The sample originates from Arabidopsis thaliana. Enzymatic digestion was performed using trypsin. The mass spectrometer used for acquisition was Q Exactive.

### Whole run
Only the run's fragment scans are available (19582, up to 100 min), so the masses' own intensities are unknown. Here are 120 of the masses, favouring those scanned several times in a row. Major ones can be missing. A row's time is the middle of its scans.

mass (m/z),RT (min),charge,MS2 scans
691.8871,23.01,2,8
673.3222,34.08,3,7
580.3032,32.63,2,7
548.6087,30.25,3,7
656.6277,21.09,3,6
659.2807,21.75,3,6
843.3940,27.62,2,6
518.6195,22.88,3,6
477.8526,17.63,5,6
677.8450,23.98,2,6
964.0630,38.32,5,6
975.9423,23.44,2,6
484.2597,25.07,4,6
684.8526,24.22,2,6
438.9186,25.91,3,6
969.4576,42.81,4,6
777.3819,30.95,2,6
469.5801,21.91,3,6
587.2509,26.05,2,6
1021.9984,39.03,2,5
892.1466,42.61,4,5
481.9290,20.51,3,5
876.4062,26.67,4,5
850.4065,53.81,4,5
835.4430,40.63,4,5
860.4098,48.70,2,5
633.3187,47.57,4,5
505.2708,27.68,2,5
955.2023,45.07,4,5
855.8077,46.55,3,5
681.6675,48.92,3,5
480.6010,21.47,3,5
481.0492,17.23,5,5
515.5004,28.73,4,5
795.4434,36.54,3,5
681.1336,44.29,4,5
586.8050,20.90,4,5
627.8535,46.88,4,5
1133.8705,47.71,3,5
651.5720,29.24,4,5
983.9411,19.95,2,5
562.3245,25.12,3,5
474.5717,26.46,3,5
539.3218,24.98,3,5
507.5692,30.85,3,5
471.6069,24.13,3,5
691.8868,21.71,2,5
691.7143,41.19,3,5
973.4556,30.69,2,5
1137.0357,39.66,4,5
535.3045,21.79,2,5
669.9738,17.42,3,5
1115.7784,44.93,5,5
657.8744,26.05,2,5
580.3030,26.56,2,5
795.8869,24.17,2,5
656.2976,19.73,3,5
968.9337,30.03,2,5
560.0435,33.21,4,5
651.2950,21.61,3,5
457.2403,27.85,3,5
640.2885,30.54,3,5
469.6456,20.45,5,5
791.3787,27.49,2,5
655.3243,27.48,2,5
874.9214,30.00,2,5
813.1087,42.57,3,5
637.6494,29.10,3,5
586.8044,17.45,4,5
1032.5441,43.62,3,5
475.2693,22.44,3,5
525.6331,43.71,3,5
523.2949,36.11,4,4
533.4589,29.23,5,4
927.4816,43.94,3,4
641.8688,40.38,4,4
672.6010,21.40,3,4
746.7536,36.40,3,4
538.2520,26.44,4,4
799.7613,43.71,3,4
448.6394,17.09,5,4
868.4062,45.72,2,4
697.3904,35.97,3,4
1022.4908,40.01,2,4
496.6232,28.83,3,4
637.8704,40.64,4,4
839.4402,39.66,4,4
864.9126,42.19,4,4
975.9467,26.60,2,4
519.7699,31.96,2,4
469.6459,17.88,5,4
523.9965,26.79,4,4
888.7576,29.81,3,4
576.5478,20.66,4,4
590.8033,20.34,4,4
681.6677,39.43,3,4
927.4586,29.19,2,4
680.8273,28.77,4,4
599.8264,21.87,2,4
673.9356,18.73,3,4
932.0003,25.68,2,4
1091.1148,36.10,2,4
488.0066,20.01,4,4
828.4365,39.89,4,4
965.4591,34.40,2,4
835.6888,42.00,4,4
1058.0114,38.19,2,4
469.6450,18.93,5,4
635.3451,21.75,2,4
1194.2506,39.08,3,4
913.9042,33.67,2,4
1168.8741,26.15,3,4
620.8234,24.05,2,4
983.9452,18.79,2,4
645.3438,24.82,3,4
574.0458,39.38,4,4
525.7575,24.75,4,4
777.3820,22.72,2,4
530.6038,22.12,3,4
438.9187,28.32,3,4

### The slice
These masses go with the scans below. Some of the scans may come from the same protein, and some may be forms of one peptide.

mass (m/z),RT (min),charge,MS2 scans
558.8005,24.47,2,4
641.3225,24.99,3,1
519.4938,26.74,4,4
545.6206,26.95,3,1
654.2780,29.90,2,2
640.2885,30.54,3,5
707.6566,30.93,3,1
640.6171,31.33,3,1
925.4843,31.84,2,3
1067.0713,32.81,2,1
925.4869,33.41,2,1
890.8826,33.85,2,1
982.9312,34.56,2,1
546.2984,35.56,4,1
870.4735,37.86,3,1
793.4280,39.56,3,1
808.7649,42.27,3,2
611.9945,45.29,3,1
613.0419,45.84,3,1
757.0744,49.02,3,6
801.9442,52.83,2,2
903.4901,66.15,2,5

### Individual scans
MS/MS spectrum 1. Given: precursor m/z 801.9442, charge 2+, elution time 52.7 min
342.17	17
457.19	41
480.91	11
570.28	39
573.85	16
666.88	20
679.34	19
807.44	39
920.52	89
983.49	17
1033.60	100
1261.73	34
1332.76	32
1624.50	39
Suggested sequence: [+27.9949]-EIADILLKEVFER
P(correct): 0.90
Ions assigned: {"342.17": "b3", "457.19": "b4", "570.28": "b5", "573.85": "y9++", "666.88": "y11++", "679.34": "y5", "807.44": "y6", "920.52": "y7", "1033.60": "y8", "1261.73": "y10", "1332.76": "y11"}

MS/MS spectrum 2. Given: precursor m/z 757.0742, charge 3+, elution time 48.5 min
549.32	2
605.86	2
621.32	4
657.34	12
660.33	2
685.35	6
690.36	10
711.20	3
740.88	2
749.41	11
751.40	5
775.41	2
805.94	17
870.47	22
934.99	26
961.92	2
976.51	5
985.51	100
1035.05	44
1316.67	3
Suggested sequence: SLVTEELKQYFRPEFLNR
P(correct): 0.99
Ions assigned: {"549.32": "y4", "621.32": "y9++", "657.34": "y15+++", "685.35": "y10++", "690.36": "y16+++", "740.88": "y11-NH3++", "749.41": "y11++", "751.40": "precursor-NH3+++", "775.41": "y6", "805.94": "y12++", "870.47": "y13++", "934.99": "y14++", "976.51": "y15-H2O++", "985.51": "y15++", "1035.05": "y16++"}

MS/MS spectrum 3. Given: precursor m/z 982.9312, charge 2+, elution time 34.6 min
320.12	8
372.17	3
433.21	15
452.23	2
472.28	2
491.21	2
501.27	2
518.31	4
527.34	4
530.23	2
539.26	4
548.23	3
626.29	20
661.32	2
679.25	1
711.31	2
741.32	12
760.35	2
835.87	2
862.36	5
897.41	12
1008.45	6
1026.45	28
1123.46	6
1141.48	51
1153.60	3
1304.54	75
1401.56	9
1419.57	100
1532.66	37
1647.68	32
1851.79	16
Suggested sequence: IGFDLDYDEK[+27.9949]DSSYNR
P(correct): 0.90
Ions assigned: {"433.21": "b4", "452.23": "y3", "491.21": "int(FDLD)", "539.26": "y4", "626.29": "y5", "661.32": "b6", "741.32": "y6", "897.41": "y7", "1008.45": "y8-H2O", "1026.45": "y8", "1123.46": "y9-H2O", "1141.48": "y9", "1304.54": "y10", "1401.56": "y11-H2O", "1419.57": "y11", "1532.66": "y12", "1647.68": "y13", "1851.79": "y15"}

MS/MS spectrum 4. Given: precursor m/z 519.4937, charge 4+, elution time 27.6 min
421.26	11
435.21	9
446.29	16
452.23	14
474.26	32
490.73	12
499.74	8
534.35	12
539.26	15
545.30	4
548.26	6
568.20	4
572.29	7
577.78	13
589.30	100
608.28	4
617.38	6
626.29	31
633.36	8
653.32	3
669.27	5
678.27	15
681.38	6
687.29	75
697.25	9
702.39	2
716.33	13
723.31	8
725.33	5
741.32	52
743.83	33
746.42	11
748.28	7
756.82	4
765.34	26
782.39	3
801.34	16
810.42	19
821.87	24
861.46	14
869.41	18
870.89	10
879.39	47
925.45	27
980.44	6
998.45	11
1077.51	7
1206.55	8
Suggested sequence: RIGFDLD[-18.0106]YDEKDSSYNR
P(correct): 0.40
Could also be: RIGFDLDYD[-18.0106]EKDSSYNR (0.35); RIGFDLDYDE[-18.0106]KDSSYNR (0.10)
Ions assigned, assuming the first: {"435.21": "y7++", "452.23": "y3", "490.73": "y8-H2O++", "499.74": "y8++", "539.26": "y4", "572.29": "b5-NH3", "589.30": "b5", "608.28": "y5-H2O", "626.29": "y5", "678.27": "y11-H2O++", "687.29": "y11++", "702.39": "b6", "716.33": "b12-H2O++", "723.31": "y6-H2O", "741.32": "y6", "743.83": "y12++", "782.39": "b7-NH3", "801.34": "y13++", "869.41": "y7", "980.44": "y8-H2O", "998.45": "y8", "1077.51": "b9", "1206.55": "b10"}

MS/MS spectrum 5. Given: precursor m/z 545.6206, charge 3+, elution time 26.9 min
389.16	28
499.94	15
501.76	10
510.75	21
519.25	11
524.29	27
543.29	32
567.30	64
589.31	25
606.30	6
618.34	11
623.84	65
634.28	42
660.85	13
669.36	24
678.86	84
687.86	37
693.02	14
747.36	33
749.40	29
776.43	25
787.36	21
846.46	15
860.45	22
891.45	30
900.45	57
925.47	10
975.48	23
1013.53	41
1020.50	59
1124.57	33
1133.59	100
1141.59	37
Suggested sequence: M[+15.9949]LQILEDGRLTDSK
P(correct): 0.90
Ions assigned: {"510.75": "y9++", "524.29": "precursor-CH4SO+++", "567.30": "y10++", "623.84": "y11++", "678.86": "y12-H2O++", "776.43": "y7", "891.45": "y8", "1020.50": "y9", "1133.59": "y10"}

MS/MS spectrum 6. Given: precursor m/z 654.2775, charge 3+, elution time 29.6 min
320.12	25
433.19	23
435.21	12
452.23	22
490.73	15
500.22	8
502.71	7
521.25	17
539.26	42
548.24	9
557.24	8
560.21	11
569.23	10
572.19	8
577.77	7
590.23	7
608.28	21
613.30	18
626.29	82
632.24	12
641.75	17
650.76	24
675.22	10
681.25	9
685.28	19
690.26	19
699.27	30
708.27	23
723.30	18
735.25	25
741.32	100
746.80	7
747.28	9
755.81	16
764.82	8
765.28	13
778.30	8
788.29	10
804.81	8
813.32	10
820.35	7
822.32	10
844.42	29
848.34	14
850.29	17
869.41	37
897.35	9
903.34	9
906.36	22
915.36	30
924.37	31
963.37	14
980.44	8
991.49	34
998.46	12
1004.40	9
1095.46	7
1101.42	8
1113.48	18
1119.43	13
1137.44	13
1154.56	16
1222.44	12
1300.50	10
Compared with scan 3, this peptide measures about 4.04 Da lighter. The peaks in common include that scan's y3, y4, y5 and y6. Moved by the same mass: scan 3's y9 to 1137.44, y10 to 1300.50.
Suggested sequence: IGFDLDYDEKDSSYNR, carrying an aluminium ion in place of three protons (+23.958 Da) at an undetermined site
P(correct): 0.90
Ions assigned: {"435.21": "y7++", "452.23": "y3", "490.73": "y8-H2O++", "521.25": "y4-H2O", "539.26": "y4", "560.21": "y9-H2O++", "569.23": "y9++", "608.28": "y5-H2O", "626.29": "y5", "641.75": "y10-H2O++", "650.76": "y10++", "699.27": "y11-H2O++", "708.27": "y11++", "723.30": "y6-H2O", "741.32": "y6", "746.80": "b13-NH3++", "755.81": "y12-H2O++", "764.82": "y12++", "813.32": "y13-H2O++", "822.32": "y13++", "869.41": "y7", "915.36": "y15-H2O++", "924.37": "y15++", "963.37": "b8", "980.44": "y8-H2O", "998.46": "y8", "1119.43": "y9-H2O", "1137.44": "y9", "1300.50": "y10"}

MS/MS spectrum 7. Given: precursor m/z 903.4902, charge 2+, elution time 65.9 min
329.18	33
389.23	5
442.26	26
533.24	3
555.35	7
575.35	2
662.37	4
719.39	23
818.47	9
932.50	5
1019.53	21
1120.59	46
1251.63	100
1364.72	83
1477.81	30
Suggested sequence: NTLLIMTSNVGSSVIEK
P(correct): 0.99
Ions assigned: {"329.18": "b3", "389.23": "y3", "442.26": "b4", "555.35": "b5", "575.35": "y5", "662.37": "y6", "719.39": "y7", "818.47": "y8", "932.50": "y9", "1019.53": "y10", "1120.59": "y11", "1251.63": "y12", "1364.72": "y13", "1477.81": "y14"}

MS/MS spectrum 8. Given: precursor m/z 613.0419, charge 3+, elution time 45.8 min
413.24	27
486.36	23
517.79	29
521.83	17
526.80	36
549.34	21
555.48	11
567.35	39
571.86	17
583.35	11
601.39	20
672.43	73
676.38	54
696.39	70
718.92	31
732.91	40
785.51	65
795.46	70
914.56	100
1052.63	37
Suggested sequence: [-17.0265]-QLTKLEVKEIADILLK
P(correct): 0.99
Ions assigned: {"486.36": "y4", "517.79": "b9-H2O++", "521.83": "y9++", "526.80": "b9++", "549.34": "b5-H2O", "567.35": "b5", "583.35": "b10++", "601.39": "y5", "672.43": "y6", "676.38": "b12++", "696.39": "b6", "732.91": "b13++", "785.51": "y7", "795.46": "b7", "914.56": "y8"}

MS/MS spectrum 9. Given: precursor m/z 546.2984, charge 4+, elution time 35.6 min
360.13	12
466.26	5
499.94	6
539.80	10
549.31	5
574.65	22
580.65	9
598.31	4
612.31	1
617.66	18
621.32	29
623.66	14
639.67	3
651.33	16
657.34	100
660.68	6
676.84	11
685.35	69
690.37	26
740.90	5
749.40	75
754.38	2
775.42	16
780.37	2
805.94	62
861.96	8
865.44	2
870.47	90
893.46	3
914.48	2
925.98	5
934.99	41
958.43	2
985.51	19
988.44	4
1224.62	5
Compared with scan 2, this peptide measures about 87.04 Da lighter. Recurring here: scan 2's y10++, y11++, y12++, y13++, y14++, y15++, y15+++ and y16+++.
Suggested sequence: LVTEELKQYFRPEFLNR
P(correct): 0.99
Ions assigned: {"466.26": "y7++", "499.94": "y11+++", "539.80": "y8++", "549.31": "y4", "580.65": "y13+++", "612.31": "y9-H2O++", "621.32": "y9++", "623.66": "y14+++", "657.34": "y15+++", "676.84": "y10-NH3++", "685.35": "y10++", "690.37": "y16+++", "740.90": "y11-NH3++", "749.40": "y11++", "775.42": "y6", "805.94": "y12++", "861.96": "y13-NH3++", "870.47": "y13++", "914.48": "y7-NH3", "925.98": "y14-H2O++", "934.99": "y14++", "985.51": "y15++", "1224.62": "y9-NH3"}

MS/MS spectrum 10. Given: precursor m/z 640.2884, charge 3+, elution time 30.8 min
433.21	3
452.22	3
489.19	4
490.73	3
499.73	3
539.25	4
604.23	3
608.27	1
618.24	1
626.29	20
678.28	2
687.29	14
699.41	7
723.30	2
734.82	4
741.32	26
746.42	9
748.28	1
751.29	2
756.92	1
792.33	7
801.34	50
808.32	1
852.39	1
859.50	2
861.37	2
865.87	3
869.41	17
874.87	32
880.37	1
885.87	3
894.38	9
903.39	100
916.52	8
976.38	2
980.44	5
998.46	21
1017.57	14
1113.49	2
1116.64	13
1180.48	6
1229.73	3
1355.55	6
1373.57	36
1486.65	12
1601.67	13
Against scan 6, the neutral mass is about 41.97 Da lighter. The peaks in common include that scan's y3, y5, y6, y7 and y8. Shifted by that mass, divided by the ion's charge: that scan's y11++ to 687.29, y13++ to 801.34, y15++ to 903.39.
Suggested sequence: IGFDLD[-18.0106]YDEKDSSYNR
P(correct): 0.75
Could also be: IGFDLDYD[-18.0106]EKDSSYNR (0.10)
Ions assigned, assuming the first: {"433.21": "b4", "452.22": "y3", "490.73": "y8-H2O++", "499.73": "y8++", "626.29": "y5", "678.28": "y11-H2O++", "687.29": "y11++", "723.30": "y6-H2O", "734.82": "y12-H2O++", "741.32": "y6", "792.33": "y13-H2O++", "801.34": "y13++", "852.39": "y7-NH3", "865.87": "y14-H2O++", "869.41": "y7", "874.87": "y14++", "894.38": "y15-H2O++", "903.39": "y15++", "980.44": "y8-H2O", "998.46": "y8", "1113.49": "y9", "1355.55": "y11-H2O", "1373.57": "y11", "1486.65": "y12", "1601.67": "y13"}

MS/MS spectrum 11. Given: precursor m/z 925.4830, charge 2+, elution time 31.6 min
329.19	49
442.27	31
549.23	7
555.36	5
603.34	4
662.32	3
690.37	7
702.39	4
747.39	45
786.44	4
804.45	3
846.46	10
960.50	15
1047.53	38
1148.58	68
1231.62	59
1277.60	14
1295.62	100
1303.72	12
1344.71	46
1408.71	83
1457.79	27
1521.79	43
Relative to scan 7, this peptide measures about 43.99 Da heavier. Shared peaks include that scan's b4 and b5. Shifted by that mass: scan 7's y12 to 1295.62, y13 to 1408.71, y14 to 1521.79.
Suggested sequence: NTLLIM[+15.9949]TSNVGSS[+27.9949]VIEK
P(correct): 0.70
Could also be: NTLLIM[+15.9949]TSNVGS[+27.9949]SVIEK (0.15)
Ions assigned, assuming the first: {"442.27": "b4", "555.36": "b5", "603.34": "y5", "690.37": "y6", "702.39": "b6", "747.39": "y7", "846.46": "y8", "960.50": "y9", "1047.53": "y10", "1148.58": "y11", "1231.62": "y12-CH4SO", "1277.60": "y12-H2O", "1295.62": "y12", "1344.71": "y13-CH4SO", "1408.71": "y13", "1457.79": "y14-CH4SO", "1521.79": "y14"}

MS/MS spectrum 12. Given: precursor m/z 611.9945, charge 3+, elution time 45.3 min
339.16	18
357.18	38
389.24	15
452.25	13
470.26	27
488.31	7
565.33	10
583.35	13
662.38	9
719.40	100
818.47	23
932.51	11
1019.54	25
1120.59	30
Relative to scan 7, the neutral mass is about 28.00 Da heavier. The peaks in common include scan 7's y3, y6, y7, y8, y9, y10 and y11. Moved by the same mass: that scan's b3 to 357.18, b4 to 470.26, b5 to 583.35.
Suggested sequence: [+27.9949]-NTLLIMTSNVGSSVIEK
P(correct): 0.80
Could also be: NT[+27.9949]LLIMTSNVGSSVIEK (0.05)
Ions assigned, assuming the first: {"339.16": "b3-H2O", "357.18": "b3", "389.24": "y3", "452.25": "b4-H2O", "470.26": "b4", "488.31": "y4", "565.33": "b5-H2O", "583.35": "b5", "662.38": "y6", "719.40": "y7", "818.47": "y8", "932.51": "y9", "1019.54": "y10", "1120.59": "y11"}

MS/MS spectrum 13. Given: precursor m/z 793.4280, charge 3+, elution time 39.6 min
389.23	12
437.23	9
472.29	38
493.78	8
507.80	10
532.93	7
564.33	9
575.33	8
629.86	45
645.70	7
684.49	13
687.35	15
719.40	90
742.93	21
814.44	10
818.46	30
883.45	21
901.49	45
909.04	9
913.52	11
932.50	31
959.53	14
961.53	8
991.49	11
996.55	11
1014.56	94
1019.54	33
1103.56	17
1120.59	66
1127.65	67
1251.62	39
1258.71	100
Suggested sequence: TVD[-18.0106]FKNTLLIMTSNVGSSVIEK
P(correct): 0.25
Could also be: T[-18.0106]VDFKNTLLIMTSNVGSSVIEK (0.10)
Ions assigned, assuming the first: {"564.33": "b10++", "575.33": "y5", "629.86": "b11++", "687.35": "b6", "719.40": "y7", "818.46": "y8", "883.45": "b8-H2O", "901.49": "b8", "932.50": "y9", "996.55": "b9-H2O", "1014.56": "b9", "1019.54": "y10", "1103.56": "y11-NH3", "1120.59": "y11", "1127.65": "b10", "1251.62": "y12"}

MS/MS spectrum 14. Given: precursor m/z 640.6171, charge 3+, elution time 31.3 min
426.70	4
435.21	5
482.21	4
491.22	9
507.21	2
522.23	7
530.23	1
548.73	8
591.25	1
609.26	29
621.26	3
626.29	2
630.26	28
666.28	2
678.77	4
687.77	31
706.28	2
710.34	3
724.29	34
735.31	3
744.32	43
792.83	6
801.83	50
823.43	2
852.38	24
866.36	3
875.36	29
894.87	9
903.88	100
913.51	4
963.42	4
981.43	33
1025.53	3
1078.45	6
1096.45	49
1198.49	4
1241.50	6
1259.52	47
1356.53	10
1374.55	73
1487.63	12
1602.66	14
Suggested sequence: none found

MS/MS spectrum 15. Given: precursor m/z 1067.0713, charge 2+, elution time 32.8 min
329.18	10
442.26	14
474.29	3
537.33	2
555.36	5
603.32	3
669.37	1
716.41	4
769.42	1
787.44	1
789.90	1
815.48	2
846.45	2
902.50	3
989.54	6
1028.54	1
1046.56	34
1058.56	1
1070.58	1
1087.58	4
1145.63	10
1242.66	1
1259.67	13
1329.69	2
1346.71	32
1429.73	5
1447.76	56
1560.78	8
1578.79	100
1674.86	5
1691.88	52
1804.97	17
Relative to scan 7, the neutral mass is about 327.16 Da heavier. The peaks in common include scan 7's b3 and b5. Shifted by that mass: scan 7's y3 to 716.41 (y6 here), y5 to 902.50 (y8 here), y6 to 989.54 (y9 here), y7 to 1046.56 (y10 here), y8 to 1145.63 (y11 here).
Suggested sequence: NTLLIMTSNVGSSVIEK[+57.0215]GGR
P(correct): 0.65
Could also be: NTLLIMTSNVGSSVIE[+57.0215]KGGR (0.05)
Ions assigned, assuming the first: {"329.18": "b3", "555.36": "b5", "603.32": "y5", "669.37": "b6-NH3", "716.41": "y6", "769.42": "b7-H2O", "787.44": "b7", "789.90": "y15++", "815.48": "y7", "846.45": "y16++", "902.50": "y8", "989.54": "y9", "1028.54": "y10-H2O", "1046.56": "y10", "1058.56": "precursor-NH3++", "1087.58": "b10", "1145.63": "y11", "1242.66": "y12-NH3", "1259.67": "y12", "1329.69": "y13-NH3", "1346.71": "y13", "1429.73": "y14-H2O", "1447.76": "y14", "1560.78": "y15-H2O", "1578.79": "y15", "1674.86": "y16-NH3", "1691.88": "y16", "1804.97": "y17"}

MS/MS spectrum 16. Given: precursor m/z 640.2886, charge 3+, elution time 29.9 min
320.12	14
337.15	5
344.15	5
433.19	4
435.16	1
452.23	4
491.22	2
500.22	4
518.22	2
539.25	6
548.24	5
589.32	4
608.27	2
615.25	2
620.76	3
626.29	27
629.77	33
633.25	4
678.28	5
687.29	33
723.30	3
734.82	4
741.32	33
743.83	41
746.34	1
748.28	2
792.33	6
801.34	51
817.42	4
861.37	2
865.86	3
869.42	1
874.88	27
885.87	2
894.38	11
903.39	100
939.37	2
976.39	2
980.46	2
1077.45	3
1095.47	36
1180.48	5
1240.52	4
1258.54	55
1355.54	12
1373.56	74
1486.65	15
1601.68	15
Suggested sequence: IGFDLDYD[-18.0106]EKDSSYNR
P(correct): 0.45
Could also be: IGFDLDYDE[-18.0106]KDSSYNR (0.40)
Ions assigned, assuming the first: {"491.22": "y8-NH3++", "539.25": "y4", "548.24": "y9++", "620.76": "y10-H2O++", "626.29": "y5", "629.77": "y10++", "678.28": "y11-H2O++", "687.29": "y11++", "723.30": "y6-H2O", "734.82": "y12-H2O++", "741.32": "y6", "743.83": "y12++", "792.33": "y13-H2O++", "801.34": "y13++", "865.86": "y14-H2O++", "869.42": "y7", "874.88": "y14++", "894.38": "y15-H2O++", "903.39": "y15++", "980.46": "y8-H2O", "1077.45": "y9-H2O", "1095.47": "y9", "1240.52": "y10-H2O", "1258.54": "y10", "1355.54": "y11-H2O", "1373.56": "y11", "1486.65": "y12", "1601.68": "y13"}

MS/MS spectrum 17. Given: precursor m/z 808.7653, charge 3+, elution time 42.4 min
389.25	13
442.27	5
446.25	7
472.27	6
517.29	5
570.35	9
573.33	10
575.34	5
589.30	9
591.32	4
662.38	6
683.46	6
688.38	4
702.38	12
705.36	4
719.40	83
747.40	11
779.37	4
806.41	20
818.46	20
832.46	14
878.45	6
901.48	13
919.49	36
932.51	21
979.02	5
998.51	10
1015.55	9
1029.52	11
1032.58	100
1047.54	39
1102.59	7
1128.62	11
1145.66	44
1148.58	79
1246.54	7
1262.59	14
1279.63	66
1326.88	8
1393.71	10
Against scan 7, the neutral mass is about 618.31 Da heavier. Recurring here: that scan's y5, y6, y7, y8 and y9.
Suggested sequence: TVDFKNTLLIMTS[+27.9949]NVGSSVIEK
P(correct): 0.90
Ions assigned: {"389.25": "y3", "442.27": "int(NTLL)", "573.33": "b10++", "575.34": "y5", "591.32": "b5", "662.38": "y6", "702.38": "y7-NH3", "705.36": "b6", "719.40": "y7", "806.41": "b7", "818.46": "y8", "901.48": "b8-H2O", "919.49": "b8", "932.51": "y9", "1015.55": "b9-NH3", "1029.52": "y10-H2O", "1032.58": "b9", "1047.54": "y10", "1128.62": "b10-NH3", "1145.66": "b10", "1148.58": "y11", "1262.59": "y12-NH3", "1279.63": "y12"}

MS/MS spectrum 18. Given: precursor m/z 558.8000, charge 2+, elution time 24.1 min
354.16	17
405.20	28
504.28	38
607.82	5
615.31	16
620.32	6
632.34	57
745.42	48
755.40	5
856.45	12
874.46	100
Suggested sequence: EIELQVTER
P(correct): 0.99
Ions assigned: {"504.28": "y4", "615.31": "y5-NH3", "632.34": "y5", "745.42": "y6", "856.45": "y7-H2O", "874.46": "y7"}

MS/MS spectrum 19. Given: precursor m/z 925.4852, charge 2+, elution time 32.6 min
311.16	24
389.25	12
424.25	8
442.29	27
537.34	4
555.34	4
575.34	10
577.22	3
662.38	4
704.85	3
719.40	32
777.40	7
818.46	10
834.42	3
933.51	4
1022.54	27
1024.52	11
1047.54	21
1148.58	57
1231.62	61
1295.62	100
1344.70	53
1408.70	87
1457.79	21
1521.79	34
Relative to scan 7, the neutral mass is about 43.99 Da heavier. The peaks in common include scan 7's b5, y5, y6, y7 and y8. Shifted by that mass: that scan's y12 to 1295.62, y13 to 1408.70, y14 to 1521.79.
Suggested sequence: NTLLIM[+15.9949]TS[+27.9949]NVGSSVIEK
P(correct): 0.85
Ions assigned: {"424.25": "b4-H2O", "537.34": "b5-H2O", "555.34": "b5", "575.34": "y5", "662.38": "y6", "704.85": "y13++", "719.40": "y7", "818.46": "y8", "1047.54": "y10", "1148.58": "y11", "1231.62": "y12-CH4SO", "1295.62": "y12", "1344.70": "y13-CH4SO", "1408.70": "y13", "1457.79": "y14-CH4SO", "1521.79": "y14"}

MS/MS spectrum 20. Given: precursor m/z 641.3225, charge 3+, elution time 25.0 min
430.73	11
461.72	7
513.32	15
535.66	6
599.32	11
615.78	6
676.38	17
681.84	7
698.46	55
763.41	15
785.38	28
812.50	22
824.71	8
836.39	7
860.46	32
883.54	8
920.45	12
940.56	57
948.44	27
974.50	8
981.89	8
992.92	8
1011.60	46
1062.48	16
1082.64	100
Suggested sequence: ERVVDEGYNPSYGARPL
P(correct): 0.90
Ions assigned: {"430.73": "y8++", "513.32": "y5", "599.32": "b5", "676.38": "y6", "763.41": "y7", "785.38": "b7", "860.46": "y8", "920.45": "a8", "948.44": "b8", "974.50": "y9", "1062.48": "b9"}

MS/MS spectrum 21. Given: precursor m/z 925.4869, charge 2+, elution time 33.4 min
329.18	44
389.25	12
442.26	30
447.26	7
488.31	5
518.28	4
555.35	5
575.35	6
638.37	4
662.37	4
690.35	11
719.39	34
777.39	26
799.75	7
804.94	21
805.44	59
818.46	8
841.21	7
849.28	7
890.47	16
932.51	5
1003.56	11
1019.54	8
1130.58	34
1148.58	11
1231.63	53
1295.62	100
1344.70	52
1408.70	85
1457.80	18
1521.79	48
Same precursor as scan 19. A modification may sit on another residue here, which would move the fragments between the two sites. The peaks in common include that scan's y5, y6, y7, y8, y11, y12, y13 and y14.
Suggested sequence: NTLLIM[+15.9949]T[+27.9949]SNVGSSVIEK
P(correct): 0.80
Could also be: NTLLIM[+15.9949]TS[+27.9949]NVGSSVIEK (0.05)
Ions assigned, assuming the first: {"329.18": "b3", "442.26": "b4", "488.31": "y4", "555.35": "b5", "575.35": "y5", "662.37": "y6", "719.39": "y7", "818.46": "y8", "932.51": "y9", "1019.54": "y10", "1130.58": "y11-H2O", "1148.58": "y11", "1295.62": "y12", "1344.70": "y13-CH4SO", "1408.70": "y13", "1457.80": "y14-CH4SO", "1521.79": "y14"}

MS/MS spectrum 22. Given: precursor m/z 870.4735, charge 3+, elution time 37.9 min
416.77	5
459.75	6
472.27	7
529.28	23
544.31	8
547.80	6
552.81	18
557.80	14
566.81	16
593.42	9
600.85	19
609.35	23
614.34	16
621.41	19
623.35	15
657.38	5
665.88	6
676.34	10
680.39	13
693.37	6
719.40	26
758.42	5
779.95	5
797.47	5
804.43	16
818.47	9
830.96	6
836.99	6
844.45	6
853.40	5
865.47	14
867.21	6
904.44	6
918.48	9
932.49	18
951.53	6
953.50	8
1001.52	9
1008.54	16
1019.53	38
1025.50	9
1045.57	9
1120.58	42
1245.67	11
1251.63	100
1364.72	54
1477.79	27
Against scan 7, this peptide measures about 803.43 Da heavier. The peaks in common include that scan's y7, y8, y9, y11, y12, y13 and y14. Moved by the same mass: scan 7's b4 to 1245.67 (b11 here).
Suggested sequence: GRTVDFKNTLLIMTSNVGSSVIEK
P(correct): 0.99
Ions assigned: {"459.75": "b8++", "529.28": "b5", "557.80": "b10-H2O++", "566.81": "b10++", "614.34": "b11-H2O++", "623.35": "b11++", "676.34": "b6", "719.40": "y7", "804.43": "b7", "818.47": "y8", "918.48": "b8", "932.49": "y9", "1001.52": "b9-H2O", "1019.53": "b9", "1120.58": "y11", "1245.67": "b11", "1251.63": "y12", "1364.72": "y13", "1477.79": "y14"}

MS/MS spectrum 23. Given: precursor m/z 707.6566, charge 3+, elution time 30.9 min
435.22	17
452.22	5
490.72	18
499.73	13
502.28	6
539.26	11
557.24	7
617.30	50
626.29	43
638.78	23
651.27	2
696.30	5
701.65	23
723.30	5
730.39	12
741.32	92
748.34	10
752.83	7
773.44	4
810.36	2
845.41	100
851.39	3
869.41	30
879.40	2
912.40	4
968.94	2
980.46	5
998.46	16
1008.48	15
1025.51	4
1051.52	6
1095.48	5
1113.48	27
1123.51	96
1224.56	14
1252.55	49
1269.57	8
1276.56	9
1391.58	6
Compared with scan 3, this peptide measures about 156.10 Da heavier. Recurring here: scan 3's y3, y4, y5 and y6.
Suggested sequence: [+27.9949]-RIGFDLDYDEKDSSYNR
P(correct): 0.85
Ions assigned: {"435.22": "y7++", "452.22": "y3", "490.72": "y8-H2O++", "499.73": "y8++", "502.28": "b4", "539.26": "y4", "557.24": "y9++", "617.30": "b5", "626.29": "y5", "638.78": "y10++", "696.30": "y11++", "701.65": "precursor-H2O+++", "723.30": "y6-H2O", "730.39": "b6", "741.32": "y6", "748.34": "b12++", "752.83": "y12++", "810.36": "y13++", "845.41": "b7", "851.39": "y7-H2O", "869.41": "y7", "912.40": "y15++", "968.94": "y16++", "980.46": "y8-H2O", "998.46": "y8", "1008.48": "b8", "1095.48": "y9-H2O", "1113.48": "y9", "1123.51": "b9", "1224.56": "a10", "1252.55": "b10", "1276.56": "y10", "1391.58": "y11"}

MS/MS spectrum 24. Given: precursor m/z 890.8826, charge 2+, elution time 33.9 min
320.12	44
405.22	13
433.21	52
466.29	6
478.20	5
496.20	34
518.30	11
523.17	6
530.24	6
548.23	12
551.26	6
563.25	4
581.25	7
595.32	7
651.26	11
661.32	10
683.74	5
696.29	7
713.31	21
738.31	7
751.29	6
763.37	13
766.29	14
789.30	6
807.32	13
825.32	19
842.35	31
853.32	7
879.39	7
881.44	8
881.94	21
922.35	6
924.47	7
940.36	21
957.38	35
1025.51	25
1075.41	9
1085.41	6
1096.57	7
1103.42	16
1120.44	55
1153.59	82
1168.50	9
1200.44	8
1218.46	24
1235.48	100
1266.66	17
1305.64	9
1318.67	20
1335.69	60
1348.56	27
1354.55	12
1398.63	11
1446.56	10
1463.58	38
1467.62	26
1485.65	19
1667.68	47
Against scan 3, this peptide measures about 184.10 Da lighter. Recurring here: scan 3's b4 and b6. Moved by the same mass: scan 3's y7 to 713.31 (y6 here), y8 to 842.35 (y7 here), y9 to 957.38 (y8 here), y10 to 1120.44 (y9 here), y11 to 1235.48 (y10 here).
Suggested sequence: IGFDLDYDEKDSSYN
P(correct): 0.99
Ions assigned: {"433.21": "b4", "523.17": "int(DYDE)", "661.32": "b6", "696.29": "y6-NH3", "713.31": "y6", "825.32": "y7-NH3", "842.35": "y7", "940.36": "y8-NH3", "957.38": "y8", "1103.42": "y9-NH3", "1120.44": "y9", "1218.46": "y10-NH3", "1235.48": "y10", "1348.56": "y11", "1398.63": "b12", "1446.56": "y12-NH3", "1463.58": "y12", "1467.62": "b13-H2O", "1485.65": "b13", "1667.68": "y14"}

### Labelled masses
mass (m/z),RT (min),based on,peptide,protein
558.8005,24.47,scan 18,EIELQVTER,CLPC1 (or a close relative)
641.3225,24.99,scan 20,ERVVDEGYNPSYGARPL,CLPC1
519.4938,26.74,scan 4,RIGFDLD[-18.0106]YDEKDSSYNR (site uncertain),CLPC1
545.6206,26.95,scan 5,M[+15.9949]LQILEDGRLTDSK,CLPC1 (or a close relative)
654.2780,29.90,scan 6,"IGFDLDYDEKDSSYNR and an aluminium ion in place of three protons (+23.958 Da), position not fixed by the fragments",CLPC1
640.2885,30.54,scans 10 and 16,IGFDLD[-18.0106]YDEKDSSYNR (site uncertain),CLPC1
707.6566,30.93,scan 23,[+27.9949]-RIGFDLDYDEKDSSYNR,CLPC1
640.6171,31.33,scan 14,not assigned,-
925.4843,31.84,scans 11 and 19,NTLLIM[+15.9949]TS[+27.9949]NVGSSVIEK,CLPC1 (or a close relative)
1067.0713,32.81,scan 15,NTLLIMTSNVGSSVIEK[+57.0215]GGR (uncertain),"CLPC1 (or a close relative), if the peptide is right"
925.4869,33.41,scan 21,NTLLIM[+15.9949]T[+27.9949]SNVGSSVIEK (site uncertain),CLPC1 (or a close relative)
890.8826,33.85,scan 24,IGFDLDYDEKDSSYN,CLPC1
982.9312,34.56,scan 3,IGFDLDYDEK[+27.9949]DSSYNR,CLPC1
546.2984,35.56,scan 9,LVTEELKQYFRPEFLNR,CLPC1 (or a close relative)
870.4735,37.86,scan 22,GRTVDFKNTLLIMTSNVGSSVIEK,CLPC1 (or a close relative)
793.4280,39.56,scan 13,TVD[-18.0106]FKNTLLIMTSNVGSSVIEK (only a guess),"CLPC1 (or a close relative), if the peptide is right"
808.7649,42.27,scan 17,TVDFKNTLLIMTS[+27.9949]NVGSSVIEK,CLPC1 (or a close relative)
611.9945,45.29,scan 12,[+27.9949]-NTLLIMTSNVGSSVIEK (site uncertain),CLPC1 (or a close relative)
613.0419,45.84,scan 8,[-17.0265]-QLTKLEVKEIADILLK,CLPC1
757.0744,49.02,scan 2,SLVTEELKQYFRPEFLNR,CLPC1 (or a close relative)
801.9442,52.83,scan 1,[+27.9949]-EIADILLKEVFER,CLPC1
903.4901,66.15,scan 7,NTLLIMTSNVGSSVIEK,CLPC1 (or a close relative)

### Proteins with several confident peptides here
- Scans 1, 2, 3, 4, 5, 6, 7, 8, 9, 10, 11, 12, 16, 17, 18, 19, 20, 21, 22, 23 and 24: 13 peptides of Chaperone protein ClpC1, chloroplastic (CLPC1, Q9FI56). These scans cover residues 730-767, 771-787, 790-807, 816-836, 841-849 and 852-868 of its 929 residues. 7 of the peptides could also come from a close relative. Scans 13 and 15 may belong here too.